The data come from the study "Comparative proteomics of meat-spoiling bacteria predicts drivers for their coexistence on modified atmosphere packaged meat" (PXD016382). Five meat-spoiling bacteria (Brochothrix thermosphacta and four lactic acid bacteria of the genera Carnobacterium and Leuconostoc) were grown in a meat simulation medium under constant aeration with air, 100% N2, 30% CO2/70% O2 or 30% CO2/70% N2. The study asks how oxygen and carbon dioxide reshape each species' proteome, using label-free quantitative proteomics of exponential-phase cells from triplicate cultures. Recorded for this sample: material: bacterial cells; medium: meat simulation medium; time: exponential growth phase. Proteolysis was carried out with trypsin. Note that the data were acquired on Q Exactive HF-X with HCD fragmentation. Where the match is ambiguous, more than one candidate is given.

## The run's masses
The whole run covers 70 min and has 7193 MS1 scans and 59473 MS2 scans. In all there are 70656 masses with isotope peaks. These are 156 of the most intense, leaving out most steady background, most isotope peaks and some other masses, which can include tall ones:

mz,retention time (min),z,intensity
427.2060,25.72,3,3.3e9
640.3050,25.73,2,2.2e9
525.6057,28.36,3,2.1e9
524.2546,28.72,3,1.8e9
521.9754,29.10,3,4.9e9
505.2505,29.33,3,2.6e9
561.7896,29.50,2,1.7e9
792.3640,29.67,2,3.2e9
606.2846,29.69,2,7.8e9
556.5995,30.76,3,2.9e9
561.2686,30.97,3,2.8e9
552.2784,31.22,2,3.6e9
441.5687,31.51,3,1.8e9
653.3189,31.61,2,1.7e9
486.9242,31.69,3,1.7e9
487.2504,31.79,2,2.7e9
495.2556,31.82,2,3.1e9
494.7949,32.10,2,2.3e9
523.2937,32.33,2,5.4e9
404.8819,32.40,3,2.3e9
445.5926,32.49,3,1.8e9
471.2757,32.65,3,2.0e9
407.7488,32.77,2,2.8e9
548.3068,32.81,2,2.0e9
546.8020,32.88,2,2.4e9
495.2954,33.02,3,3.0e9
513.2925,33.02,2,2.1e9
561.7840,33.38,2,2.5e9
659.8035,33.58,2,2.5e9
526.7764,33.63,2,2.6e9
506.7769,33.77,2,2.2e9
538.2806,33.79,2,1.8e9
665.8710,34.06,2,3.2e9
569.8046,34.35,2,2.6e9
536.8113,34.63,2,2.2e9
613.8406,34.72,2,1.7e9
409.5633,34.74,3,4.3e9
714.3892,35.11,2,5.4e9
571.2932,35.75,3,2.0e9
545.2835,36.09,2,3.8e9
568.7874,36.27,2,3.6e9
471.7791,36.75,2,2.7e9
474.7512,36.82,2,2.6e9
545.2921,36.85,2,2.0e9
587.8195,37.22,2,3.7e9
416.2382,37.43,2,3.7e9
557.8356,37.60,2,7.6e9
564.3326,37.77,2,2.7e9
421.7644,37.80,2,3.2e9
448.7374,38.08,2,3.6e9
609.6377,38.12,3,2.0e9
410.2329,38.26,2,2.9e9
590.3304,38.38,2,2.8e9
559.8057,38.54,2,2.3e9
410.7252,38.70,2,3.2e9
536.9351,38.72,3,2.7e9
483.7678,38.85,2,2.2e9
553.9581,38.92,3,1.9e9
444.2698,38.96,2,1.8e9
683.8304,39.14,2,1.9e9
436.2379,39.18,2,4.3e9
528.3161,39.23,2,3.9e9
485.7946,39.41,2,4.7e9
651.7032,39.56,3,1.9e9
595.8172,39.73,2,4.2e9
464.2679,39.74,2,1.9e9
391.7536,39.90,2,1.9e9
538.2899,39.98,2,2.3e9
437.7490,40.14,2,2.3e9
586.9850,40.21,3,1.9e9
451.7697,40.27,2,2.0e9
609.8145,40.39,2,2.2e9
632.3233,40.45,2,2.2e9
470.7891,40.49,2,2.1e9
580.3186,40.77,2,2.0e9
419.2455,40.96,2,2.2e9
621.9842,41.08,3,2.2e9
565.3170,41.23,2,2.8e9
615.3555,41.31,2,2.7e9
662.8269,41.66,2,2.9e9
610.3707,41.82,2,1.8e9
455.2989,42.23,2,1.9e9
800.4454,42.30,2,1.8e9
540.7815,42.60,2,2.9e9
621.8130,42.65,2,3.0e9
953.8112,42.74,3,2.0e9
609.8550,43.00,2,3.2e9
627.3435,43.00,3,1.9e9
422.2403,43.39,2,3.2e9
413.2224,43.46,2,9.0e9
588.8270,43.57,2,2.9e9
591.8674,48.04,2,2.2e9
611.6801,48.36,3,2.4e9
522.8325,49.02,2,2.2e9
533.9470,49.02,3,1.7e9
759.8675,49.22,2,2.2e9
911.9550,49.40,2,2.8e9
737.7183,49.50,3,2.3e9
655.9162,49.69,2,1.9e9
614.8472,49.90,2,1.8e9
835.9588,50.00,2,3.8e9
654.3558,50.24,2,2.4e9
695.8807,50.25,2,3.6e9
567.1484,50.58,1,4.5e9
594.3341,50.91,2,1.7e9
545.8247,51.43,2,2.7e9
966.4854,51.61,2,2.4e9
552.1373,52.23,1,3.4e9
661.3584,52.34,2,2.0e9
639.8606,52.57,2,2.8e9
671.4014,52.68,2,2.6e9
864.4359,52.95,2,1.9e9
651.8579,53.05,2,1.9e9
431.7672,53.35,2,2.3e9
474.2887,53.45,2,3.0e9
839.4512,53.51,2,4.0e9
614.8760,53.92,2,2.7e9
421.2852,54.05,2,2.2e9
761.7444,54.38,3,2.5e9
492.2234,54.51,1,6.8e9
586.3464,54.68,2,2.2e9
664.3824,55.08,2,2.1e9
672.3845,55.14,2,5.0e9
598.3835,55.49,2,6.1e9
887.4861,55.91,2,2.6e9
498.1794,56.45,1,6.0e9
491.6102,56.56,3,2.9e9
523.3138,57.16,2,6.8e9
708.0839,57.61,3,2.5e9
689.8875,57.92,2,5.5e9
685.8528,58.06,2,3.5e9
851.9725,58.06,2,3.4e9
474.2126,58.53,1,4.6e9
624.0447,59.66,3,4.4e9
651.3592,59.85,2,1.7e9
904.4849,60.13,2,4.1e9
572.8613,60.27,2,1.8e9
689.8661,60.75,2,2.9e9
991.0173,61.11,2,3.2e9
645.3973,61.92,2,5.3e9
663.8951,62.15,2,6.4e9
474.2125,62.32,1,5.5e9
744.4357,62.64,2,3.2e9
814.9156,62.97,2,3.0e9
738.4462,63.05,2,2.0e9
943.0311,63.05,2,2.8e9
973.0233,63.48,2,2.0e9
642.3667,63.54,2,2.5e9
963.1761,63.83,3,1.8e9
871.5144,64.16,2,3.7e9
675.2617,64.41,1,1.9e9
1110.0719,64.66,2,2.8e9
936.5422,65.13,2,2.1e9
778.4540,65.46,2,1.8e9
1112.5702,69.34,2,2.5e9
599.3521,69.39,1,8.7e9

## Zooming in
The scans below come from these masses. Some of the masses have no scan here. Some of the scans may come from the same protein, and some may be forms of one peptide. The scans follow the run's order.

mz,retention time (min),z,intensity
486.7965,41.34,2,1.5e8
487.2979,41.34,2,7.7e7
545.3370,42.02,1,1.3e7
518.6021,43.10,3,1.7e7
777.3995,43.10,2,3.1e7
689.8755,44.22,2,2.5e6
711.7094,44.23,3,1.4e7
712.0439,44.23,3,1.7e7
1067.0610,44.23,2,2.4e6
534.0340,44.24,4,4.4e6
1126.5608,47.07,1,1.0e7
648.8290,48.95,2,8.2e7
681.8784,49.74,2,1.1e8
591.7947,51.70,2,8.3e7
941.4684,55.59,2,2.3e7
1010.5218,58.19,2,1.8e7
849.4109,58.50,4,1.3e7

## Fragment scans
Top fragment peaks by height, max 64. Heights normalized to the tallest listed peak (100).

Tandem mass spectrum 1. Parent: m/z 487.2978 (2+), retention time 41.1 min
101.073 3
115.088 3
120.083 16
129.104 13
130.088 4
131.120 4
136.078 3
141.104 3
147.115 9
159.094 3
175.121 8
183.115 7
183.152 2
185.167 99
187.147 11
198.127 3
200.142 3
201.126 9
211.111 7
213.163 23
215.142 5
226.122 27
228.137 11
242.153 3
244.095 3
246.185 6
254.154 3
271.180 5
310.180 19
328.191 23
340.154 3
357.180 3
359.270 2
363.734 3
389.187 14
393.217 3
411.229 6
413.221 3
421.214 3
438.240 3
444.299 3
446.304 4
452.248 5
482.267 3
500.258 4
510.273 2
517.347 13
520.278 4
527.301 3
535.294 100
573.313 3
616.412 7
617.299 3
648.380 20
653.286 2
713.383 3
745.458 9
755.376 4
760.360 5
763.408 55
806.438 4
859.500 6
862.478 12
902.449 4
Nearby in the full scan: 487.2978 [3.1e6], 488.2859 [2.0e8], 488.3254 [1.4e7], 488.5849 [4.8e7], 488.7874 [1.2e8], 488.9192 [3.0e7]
Peak annotations: 129.104: y1-18, 130.088: y1-17, 147.115: y1, 200.142: a2, 211.111: b2-17, 215.142: y4-17(2+), 228.137: b2, 246.185: y2, 340.154: b3-17, 357.180: b3, 359.270: y3, 438.240: b4-18, 446.304: y4, 517.347: y5, 616.412: y6, 745.458: y7, 859.500: y8
Proposed peptide: LNEVASLVK selected as M+1
ID confidence: probable
Source protein: Alanine--tRNA ligase (alaS, A0A7Z8CXM3)

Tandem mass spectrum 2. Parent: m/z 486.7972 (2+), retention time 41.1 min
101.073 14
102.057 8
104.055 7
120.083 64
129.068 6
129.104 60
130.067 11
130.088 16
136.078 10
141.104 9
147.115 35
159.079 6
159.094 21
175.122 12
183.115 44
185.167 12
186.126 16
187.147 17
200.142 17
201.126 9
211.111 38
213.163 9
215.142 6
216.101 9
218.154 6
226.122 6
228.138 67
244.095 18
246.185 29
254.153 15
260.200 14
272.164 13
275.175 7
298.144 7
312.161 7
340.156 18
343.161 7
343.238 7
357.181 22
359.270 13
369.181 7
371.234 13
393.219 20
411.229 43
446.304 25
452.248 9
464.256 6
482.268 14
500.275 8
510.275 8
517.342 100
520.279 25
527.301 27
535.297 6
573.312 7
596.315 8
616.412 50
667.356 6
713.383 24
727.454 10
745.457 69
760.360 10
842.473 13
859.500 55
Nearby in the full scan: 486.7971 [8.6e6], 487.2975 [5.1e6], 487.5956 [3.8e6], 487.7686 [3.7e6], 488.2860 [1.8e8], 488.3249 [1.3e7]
Peak annotations: 102.057: immonium E, 129.104: y1-18, 130.088: y1-17, 147.115: y1, 159.079: internal AS, 183.115: internal SL-18, 185.167: internal LV-28, 200.142: a2, 201.126: internal SL, 211.111: b2-17, 213.163: internal LV, 215.142: y4-17(2+), 216.101: internal NE-28, 228.138: b2, 244.095: internal NE, 246.185: y2, 254.153: internal ASL-18, 272.164: internal ASL, 340.156: b3-17, 357.181: b3, 359.270: y3, 371.234: internal VASL, 446.304: y4, 517.342: y5, 596.315: b6-18, 616.412: y6, 745.457: y7, 842.473: y8-17, 859.500: y8
Proposed peptide: LNEVASLVK
ID confidence: confident
Source protein: Alanine--tRNA ligase (alaS, A0A7Z8CXM3)

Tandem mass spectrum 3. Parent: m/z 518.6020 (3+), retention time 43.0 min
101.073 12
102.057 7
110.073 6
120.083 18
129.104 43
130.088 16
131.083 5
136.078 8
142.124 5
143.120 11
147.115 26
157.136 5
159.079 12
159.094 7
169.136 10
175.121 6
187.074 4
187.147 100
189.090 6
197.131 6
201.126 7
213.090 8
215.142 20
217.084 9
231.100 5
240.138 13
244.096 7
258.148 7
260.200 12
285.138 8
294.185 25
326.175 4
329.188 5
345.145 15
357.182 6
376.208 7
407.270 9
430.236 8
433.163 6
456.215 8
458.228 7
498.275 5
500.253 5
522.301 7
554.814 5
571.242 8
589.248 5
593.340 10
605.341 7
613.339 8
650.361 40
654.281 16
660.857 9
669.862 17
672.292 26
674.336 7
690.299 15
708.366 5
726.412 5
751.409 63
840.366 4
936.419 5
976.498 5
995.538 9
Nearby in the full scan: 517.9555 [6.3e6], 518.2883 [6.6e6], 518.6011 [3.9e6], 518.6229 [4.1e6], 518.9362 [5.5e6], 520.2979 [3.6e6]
Peak annotations: 102.057: a1, 120.083: immonium F, 129.104: y1-18, 130.088: y1-17, 147.115: y1, 240.138: b2-18, 244.096: internal GAD, 258.148: b2, 294.185: y2, 345.145: internal TGAD, 357.182: internal GADI, 376.208: y7(2+), 407.270: y3, 433.163: internal SEDT, 456.215: b4-18, 522.301: y4, 571.242: b5-18, 589.248: b5, 593.340: y5, 650.361: y6, 672.292: b6-18, 690.299: b6, 751.409: y7
Proposed peptide: EKSEDTITGADIFK
ID confidence: confident
Source protein: Alanine--tRNA ligase (alaS, A0A7Z8CXM3)

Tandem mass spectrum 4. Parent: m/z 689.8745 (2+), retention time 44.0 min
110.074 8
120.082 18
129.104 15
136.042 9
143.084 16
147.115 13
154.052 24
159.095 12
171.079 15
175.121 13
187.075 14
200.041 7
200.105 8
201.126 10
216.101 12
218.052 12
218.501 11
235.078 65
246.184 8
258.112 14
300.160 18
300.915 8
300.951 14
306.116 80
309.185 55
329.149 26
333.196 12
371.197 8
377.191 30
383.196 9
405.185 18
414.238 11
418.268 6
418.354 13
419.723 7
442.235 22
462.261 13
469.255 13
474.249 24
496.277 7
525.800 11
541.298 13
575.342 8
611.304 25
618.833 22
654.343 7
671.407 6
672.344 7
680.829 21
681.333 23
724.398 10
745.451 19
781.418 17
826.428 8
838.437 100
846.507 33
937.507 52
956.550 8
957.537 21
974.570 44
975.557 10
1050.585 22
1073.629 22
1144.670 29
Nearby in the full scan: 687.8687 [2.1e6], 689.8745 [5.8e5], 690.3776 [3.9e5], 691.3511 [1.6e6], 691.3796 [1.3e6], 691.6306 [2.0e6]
Peak annotations: 129.104: y1-18, 147.115: y1, 171.079: b2-64, 235.078: b2, 246.184: y2, 306.116: b3, 377.191: a4, 405.185: b4, 462.261: y4, 575.342: y5, 671.407: y6-17, 745.451: y7, 846.507: y8, 956.550: y9-18, 957.537: y9-17, 974.570: y9, 1073.629: y10, 1144.670: y11
Proposed peptide: SM(ox)AVQTGLLSEVK
ID confidence: confident
Source protein: Alanine--tRNA ligase (alaS, A0A7Z8CXM3)

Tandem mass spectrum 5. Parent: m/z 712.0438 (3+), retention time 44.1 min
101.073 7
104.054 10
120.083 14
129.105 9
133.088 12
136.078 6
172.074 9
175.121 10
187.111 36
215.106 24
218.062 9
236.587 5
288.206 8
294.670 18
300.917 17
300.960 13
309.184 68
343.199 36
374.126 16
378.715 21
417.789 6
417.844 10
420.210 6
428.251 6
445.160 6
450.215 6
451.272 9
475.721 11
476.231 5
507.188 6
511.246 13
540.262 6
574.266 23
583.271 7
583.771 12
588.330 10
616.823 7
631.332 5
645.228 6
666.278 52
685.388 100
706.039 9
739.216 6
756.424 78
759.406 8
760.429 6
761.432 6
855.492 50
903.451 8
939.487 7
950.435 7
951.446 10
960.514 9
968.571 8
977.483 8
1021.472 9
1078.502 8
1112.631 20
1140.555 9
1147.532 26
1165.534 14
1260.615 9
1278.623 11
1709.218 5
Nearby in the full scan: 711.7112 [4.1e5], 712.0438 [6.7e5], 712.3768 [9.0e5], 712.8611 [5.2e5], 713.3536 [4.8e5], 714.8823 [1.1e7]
Peak annotations: 101.073: immonium Q, 136.078: immonium Y, 175.121: y1, 187.111: a2, 215.106: b2, 288.206: y2, 294.670: y4(2+), 343.199: y5(2+), 378.715: y6(2+), 428.251: y7(2+), 451.272: y3, 475.721: b9(2+), 511.246: b10(2+), 574.266: b12-18(2+), 583.271: b12(2+), 583.771: b12(2+)+i, 588.330: y4, 685.388: y5, 706.039: precursor-17(3+), 756.424: y6, 855.492: y7, 950.435: b9, 951.446: b9+i, 968.571: y8, 1021.472: b10, 1078.502: b11, 1112.631: y10, 1147.532: b12-18, 1165.534: b12, 1260.615: b13-18, 1278.623: b13
Proposed peptide: DVLGDHANQAGSLVAPHYLR selected as M+1
ID confidence: confident
Source protein: Alanine--tRNA ligase (alaS, A0A7Z8CXM3)

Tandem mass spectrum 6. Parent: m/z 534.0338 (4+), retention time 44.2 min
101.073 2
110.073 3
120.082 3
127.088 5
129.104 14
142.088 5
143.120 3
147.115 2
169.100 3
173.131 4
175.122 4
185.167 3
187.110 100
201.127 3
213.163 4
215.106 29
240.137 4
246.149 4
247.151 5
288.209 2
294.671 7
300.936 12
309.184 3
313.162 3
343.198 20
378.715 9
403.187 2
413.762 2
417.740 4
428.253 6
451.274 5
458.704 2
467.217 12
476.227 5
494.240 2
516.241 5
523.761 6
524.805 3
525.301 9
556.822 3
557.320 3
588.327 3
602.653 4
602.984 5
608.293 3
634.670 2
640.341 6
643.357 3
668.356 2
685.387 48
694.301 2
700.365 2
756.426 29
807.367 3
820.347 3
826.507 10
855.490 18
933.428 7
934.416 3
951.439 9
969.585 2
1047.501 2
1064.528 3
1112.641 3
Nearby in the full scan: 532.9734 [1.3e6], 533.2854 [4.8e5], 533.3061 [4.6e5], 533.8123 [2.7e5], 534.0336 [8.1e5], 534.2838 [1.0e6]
Peak annotations: 101.073: immonium Q, 110.073: immonium H, 169.100: internal AP, 173.131: internal SL-28, 175.122: y1, 185.167: internal VL-28, 187.110: a2, 201.127: internal SL, 213.163: internal VL, 215.106: b2, 288.209: y2, 294.671: y4(2+), 343.198: y5(2+), 378.715: y6(2+), 403.187: b8-17(2+), 428.253: y7(2+), 451.274: y3, 467.217: b9-17(2+), 556.822: y10(2+), 557.320: y10(2+)+i, 588.327: y4, 602.653: y17(3+), 602.984: y17(3+)+i, 640.341: y18(3+), 668.356: y5-17, 685.387: y5, 756.426: y6, 855.490: y7, 933.428: b9-17, 1112.641: y10
Proposed peptide: DVLGDHANQAGSLVAPHYLR
ID confidence: probable
Source protein: Alanine--tRNA ligase (alaS, A0A7Z8CXM3)

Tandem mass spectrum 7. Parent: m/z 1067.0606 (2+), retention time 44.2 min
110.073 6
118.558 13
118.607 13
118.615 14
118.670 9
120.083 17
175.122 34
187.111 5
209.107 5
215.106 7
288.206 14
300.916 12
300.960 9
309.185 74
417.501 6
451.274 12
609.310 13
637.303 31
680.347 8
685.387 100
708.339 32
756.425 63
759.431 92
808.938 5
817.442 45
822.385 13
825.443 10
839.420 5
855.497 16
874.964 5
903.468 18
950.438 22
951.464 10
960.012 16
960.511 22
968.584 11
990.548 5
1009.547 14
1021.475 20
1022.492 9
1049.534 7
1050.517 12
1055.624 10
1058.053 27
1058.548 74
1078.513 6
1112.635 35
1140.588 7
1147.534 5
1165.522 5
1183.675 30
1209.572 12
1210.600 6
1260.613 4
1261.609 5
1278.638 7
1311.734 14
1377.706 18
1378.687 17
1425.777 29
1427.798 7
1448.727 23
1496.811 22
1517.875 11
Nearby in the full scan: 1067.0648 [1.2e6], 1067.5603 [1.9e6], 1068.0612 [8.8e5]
The same neutral mass as scan 6, at another charge and at about the same time. Recurring here: scan 6's b2, y1, y2, y3, y5, y6, y7 and y10.
Peak annotations: 110.073: immonium H, 175.122: y1, 187.111: a2, 209.107: internal HA, 215.106: b2, 288.206: y2, 451.274: y3, 609.310: a6, 637.303: b6, 680.347: b14-18(2+), 685.387: y5, 708.339: b7, 756.425: y6, 817.442: y15(2+), 822.385: b8, 855.497: y7, 874.964: y16(2+), 903.468: y17(2+), 950.438: b9, 960.012: y18(2+), 960.511: y18(2+)+i, 968.584: y8, 1009.547: y19(2+), 1021.475: b10, 1050.517: a11, 1055.624: y9, 1058.053: precursor-18(2+), 1058.548: precursor-17(2+), 1078.513: b11, 1112.635: y10, 1147.534: b12-18, 1183.675: y11, 1260.613: b13-18, 1261.609: b13-17, 1311.734: y12, 1377.706: b14, 1425.777: y13, 1448.727: b15, 1496.811: y14
Proposed peptide: DVLGDHANQAGSLVAPHYLR
ID confidence: confident
Source protein: Alanine--tRNA ligase (alaS, A0A7Z8CXM3)

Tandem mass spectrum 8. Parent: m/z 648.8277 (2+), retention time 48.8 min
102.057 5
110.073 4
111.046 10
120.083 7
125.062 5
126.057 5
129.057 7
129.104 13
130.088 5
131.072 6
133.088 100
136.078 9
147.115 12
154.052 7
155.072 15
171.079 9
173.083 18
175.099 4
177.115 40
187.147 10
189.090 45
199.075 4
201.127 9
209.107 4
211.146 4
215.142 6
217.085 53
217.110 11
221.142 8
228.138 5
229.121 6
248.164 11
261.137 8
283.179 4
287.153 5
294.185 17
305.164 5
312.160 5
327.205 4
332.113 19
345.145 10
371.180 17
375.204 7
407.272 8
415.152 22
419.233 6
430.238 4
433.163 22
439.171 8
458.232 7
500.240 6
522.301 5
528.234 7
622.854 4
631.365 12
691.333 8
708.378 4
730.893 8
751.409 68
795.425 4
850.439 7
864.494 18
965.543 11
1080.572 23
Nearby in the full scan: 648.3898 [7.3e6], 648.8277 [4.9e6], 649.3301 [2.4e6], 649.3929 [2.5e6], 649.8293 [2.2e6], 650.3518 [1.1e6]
Against scan 3, the neutral mass is about 257.14 Da lighter. The peaks in common include that scan's y1, y2, y3, y4 and y7. Moved by the same mass: that scan's b5 to 332.113 (b3 here), b6 to 433.163 (b4 here).
Peak annotations: 102.057: immonium E, 120.083: immonium F, 129.104: y1-18, 130.088: y1-17, 147.115: y1, 187.147: internal TI-28, 189.090: a2, 199.075: b2-18, 201.127: internal DI-28, 215.142: internal TI, 217.085: b2, 229.121: internal DI, 294.185: y2, 332.113: b3, 345.145: internal TGAD, 407.272: y3, 415.152: b4-18, 433.163: b4, 522.301: y4, 528.234: b5-18, 751.409: y7, 864.494: y8, 965.543: y9, 1080.572: y10
Proposed peptide: SEDTITGADIFK
ID confidence: confident
Source protein: Alanine--tRNA ligase (alaS, A0A7Z8CXM3)

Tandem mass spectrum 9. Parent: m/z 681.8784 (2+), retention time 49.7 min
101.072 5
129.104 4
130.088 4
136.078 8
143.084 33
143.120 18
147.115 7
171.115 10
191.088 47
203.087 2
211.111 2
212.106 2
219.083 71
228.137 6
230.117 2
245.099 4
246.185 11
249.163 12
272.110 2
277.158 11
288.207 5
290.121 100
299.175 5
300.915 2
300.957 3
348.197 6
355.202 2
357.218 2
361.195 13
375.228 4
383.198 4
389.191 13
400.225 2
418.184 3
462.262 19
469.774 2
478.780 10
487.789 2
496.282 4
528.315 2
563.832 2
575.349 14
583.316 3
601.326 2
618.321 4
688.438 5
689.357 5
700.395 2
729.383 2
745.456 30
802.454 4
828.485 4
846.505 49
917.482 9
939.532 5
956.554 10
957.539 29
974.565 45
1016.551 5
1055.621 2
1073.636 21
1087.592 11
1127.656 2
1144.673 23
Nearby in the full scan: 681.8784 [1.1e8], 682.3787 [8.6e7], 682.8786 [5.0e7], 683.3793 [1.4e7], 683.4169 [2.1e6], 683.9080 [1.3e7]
Relative to scan 4, this peptide measures about 15.99 Da lighter. Shared peaks include scan 4's y2, y4, y5, y7, y8, y9, y10 and y11. Shifted by that mass: scan 4's b2 to 219.083, b3 to 290.121, b4 to 389.191.
Peak annotations: 101.072: immonium Q, 129.104: y1-18, 130.088: y1-17, 143.120: internal AV-28, 147.115: y1, 171.115: internal AV, 191.088: a2, 203.087: internal MA, 212.106: internal QT-18, 219.083: b2, 228.137: internal VQ, 230.117: internal QT, 246.185: y2, 272.110: b3-18, 290.121: b3, 299.175: internal AVQ, 357.218: y3-18, 361.195: a4, 375.228: y3, 389.191: b4, 400.225: internal AVQT, 462.262: y4, 478.780: y9-18(2+), 487.789: y9(2+), 528.315: y10-18(2+), 563.832: y11-18(2+), 575.349: y5, 688.438: y6, 745.456: y7, 846.505: y8, 956.554: y9-18, 957.539: y9-17, 974.565: y9, 1055.621: y10-18, 1073.636: y10, 1127.656: y11-17, 1144.673: y11
Proposed peptide: SMAVQTGLLSEVK
ID confidence: confident
Source protein: Alanine--tRNA ligase (alaS, A0A7Z8CXM3)
Another precursor seems to contribute: YLAVDLASQDIR (2+, m/z 682.37): 277.158: b2, 288.207: y2, 348.197: b3, 802.454: y7, 917.482: y8, 1016.551: y9, 1087.592: y10

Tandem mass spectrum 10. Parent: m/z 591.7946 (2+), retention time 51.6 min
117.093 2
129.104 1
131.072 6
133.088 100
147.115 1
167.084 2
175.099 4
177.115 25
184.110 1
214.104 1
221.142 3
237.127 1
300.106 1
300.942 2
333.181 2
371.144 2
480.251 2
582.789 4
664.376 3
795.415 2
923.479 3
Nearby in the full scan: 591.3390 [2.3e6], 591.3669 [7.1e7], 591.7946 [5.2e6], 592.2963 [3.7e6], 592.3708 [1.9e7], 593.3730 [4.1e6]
Peak annotations: 129.104: y1-18, 147.115: y1, 300.106: b3-17, 333.181: y3, 371.144: b4-17, 480.251: y4, 582.789: precursor-18(2+), 664.376: y6, 795.415: y7, 923.479: y9
Proposed peptide: QMGAMALFGEK
ID confidence: probable
Source protein: Alanine--tRNA ligase (alaS, A0A7Z8CXM3)

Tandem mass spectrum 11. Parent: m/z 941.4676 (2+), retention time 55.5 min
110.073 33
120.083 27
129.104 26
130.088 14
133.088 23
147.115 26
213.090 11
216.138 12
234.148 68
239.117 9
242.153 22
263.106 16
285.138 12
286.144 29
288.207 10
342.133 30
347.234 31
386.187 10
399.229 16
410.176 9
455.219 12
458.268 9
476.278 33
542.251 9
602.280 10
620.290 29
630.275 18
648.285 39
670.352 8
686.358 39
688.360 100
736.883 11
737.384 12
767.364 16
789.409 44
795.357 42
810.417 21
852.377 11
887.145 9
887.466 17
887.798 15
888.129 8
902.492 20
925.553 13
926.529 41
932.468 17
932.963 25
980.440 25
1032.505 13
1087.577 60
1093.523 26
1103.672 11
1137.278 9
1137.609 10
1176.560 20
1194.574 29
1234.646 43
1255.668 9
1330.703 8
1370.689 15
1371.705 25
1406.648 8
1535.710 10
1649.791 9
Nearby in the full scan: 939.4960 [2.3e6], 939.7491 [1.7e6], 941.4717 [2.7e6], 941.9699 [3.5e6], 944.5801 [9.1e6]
Peak annotations: -
Proposed peptide: unidentified

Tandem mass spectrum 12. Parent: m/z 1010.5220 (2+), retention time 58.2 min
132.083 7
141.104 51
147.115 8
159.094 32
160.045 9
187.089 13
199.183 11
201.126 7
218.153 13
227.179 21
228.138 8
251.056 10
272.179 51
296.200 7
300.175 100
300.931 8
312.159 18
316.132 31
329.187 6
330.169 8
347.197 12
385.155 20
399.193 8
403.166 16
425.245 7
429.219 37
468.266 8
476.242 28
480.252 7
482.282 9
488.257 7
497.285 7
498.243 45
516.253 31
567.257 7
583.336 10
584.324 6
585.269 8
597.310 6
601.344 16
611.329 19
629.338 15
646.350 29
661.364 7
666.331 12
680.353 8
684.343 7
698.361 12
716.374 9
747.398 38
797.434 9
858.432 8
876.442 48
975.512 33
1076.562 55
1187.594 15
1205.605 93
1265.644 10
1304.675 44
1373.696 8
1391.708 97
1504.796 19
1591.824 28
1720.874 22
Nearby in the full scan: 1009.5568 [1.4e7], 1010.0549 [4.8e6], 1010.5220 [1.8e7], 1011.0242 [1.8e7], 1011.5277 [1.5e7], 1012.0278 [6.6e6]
Peak annotations: 147.115: y1, 159.094: immonium W, 201.126: y2-17, 218.153: y2, 272.179: a2, 300.175: b2, 316.132: internal WE, 329.187: y3-18, 330.169: y3-17, 347.197: y3, 385.155: internal WES-18, 403.166: internal WES, 429.219: b3, 476.242: y4, 488.257: y9(2+), 498.243: b4-18, 516.253: b4, 601.344: a5, 611.329: b5-18, 629.338: b5, 646.350: y6, 698.361: b6-18, 716.374: b6, 747.398: y7, 797.434: b7-18, 858.432: y8-18, 876.442: y8, 975.512: y9, 1076.562: y10, 1187.594: y11-18, 1205.605: y11, 1304.675: y12, 1373.696: y13-18, 1391.708: y13, 1504.796: y14, 1591.824: y15, 1720.874: y16
Proposed peptide: IWESLSVETVETGIEEAK
ID confidence: confident
Source protein: Alanine--tRNA ligase (alaS, A0A7Z8CXM3)

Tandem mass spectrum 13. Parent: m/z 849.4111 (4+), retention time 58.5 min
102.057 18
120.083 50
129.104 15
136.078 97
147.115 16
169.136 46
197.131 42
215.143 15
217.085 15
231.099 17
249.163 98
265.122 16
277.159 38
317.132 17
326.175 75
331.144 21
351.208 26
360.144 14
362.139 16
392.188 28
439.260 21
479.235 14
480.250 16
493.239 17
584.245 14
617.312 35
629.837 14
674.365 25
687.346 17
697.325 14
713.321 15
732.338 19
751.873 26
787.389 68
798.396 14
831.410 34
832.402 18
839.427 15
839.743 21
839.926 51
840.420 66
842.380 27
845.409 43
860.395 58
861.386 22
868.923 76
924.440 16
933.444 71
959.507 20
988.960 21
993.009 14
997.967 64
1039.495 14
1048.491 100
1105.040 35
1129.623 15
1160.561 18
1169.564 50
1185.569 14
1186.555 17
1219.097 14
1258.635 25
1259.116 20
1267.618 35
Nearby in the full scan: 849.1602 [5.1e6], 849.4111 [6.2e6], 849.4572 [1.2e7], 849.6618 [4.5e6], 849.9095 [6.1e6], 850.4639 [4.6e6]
Peak annotations: 102.057: immonium E, 120.083: immonium F, 129.104: y1-18, 136.078: immonium Y, 147.115: y1, 169.136: internal PV-28, 197.131: internal PV, 215.143: internal LT, 217.085: internal DT, 231.099: internal TE, 249.163: a2, 265.122: internal TY, 277.159: b2, 326.175: internal PVE, 351.208: y3, 360.144: internal TEE, 392.188: b3, 439.260: internal PVEL, 480.250: y4, 493.239: b4, 617.312: y5, 629.837: y11(2+), 687.346: y12(2+), 713.321: b6, 732.338: y6, 751.873: y13(2+), 787.389: y14(2+), 831.410: y7, 832.402: a7, 842.380: b7-18, 845.409: y22(3+), 860.395: b7, 868.923: y15(2+), 924.440: y16-18(2+), 933.444: y16(2+), 959.507: y8, 988.960: y17-18(2+), 997.967: y17(2+), 1039.495: y18-18(2+), 1048.491: y18(2+), 1105.040: y19(2+), 1129.623: y10, 1160.561: y20-18(2+), 1169.564: y20(2+), 1185.569: b10, 1219.097: y21(2+), 1259.116: y22-17(2+), 1267.618: y22(2+)
Proposed peptide: LYDTYGFPVELTEEYAEDEGLKVDHEGFK selected as M+1
ID confidence: confident
Source protein: Alanine--tRNA ligase (alaS, A0A7Z8CXM3)

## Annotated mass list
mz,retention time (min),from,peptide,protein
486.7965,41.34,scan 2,LNEVASLVK,alaS
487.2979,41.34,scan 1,LNEVASLVK selected as M+1,alaS
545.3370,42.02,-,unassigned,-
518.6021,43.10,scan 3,EKSEDTITGADIFK,alaS
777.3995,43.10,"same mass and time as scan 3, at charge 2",EKSEDTITGADIFK,alaS
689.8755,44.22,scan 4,SM(ox)AVQTGLLSEVK,alaS
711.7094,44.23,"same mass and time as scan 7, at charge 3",DVLGDHANQAGSLVAPHYLR,alaS
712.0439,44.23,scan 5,DVLGDHANQAGSLVAPHYLR selected as M+1,alaS
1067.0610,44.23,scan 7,DVLGDHANQAGSLVAPHYLR,alaS
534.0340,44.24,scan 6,DVLGDHANQAGSLVAPHYLR,alaS
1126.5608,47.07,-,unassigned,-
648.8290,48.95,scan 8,SEDTITGADIFK,alaS
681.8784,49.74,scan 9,SMAVQTGLLSEVK,alaS
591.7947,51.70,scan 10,QMGAMALFGEK,alaS
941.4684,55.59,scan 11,unassigned,-
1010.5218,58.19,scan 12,IWESLSVETVETGIEEAK,alaS
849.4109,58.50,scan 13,LYDTYGFPVELTEEYAEDEGLKVDHEGFK selected as M+1,alaS

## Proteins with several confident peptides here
- Scans 1, 2, 3, 4, 5, 6, 7, 8, 9, 10, 12 and 13: 8 peptides of Alanine--tRNA ligase (alaS, A0A7Z8CXM3). These scans cover residues 383-425, 444-456, 581-600, 625-653 and 719-727 of its 882 residues.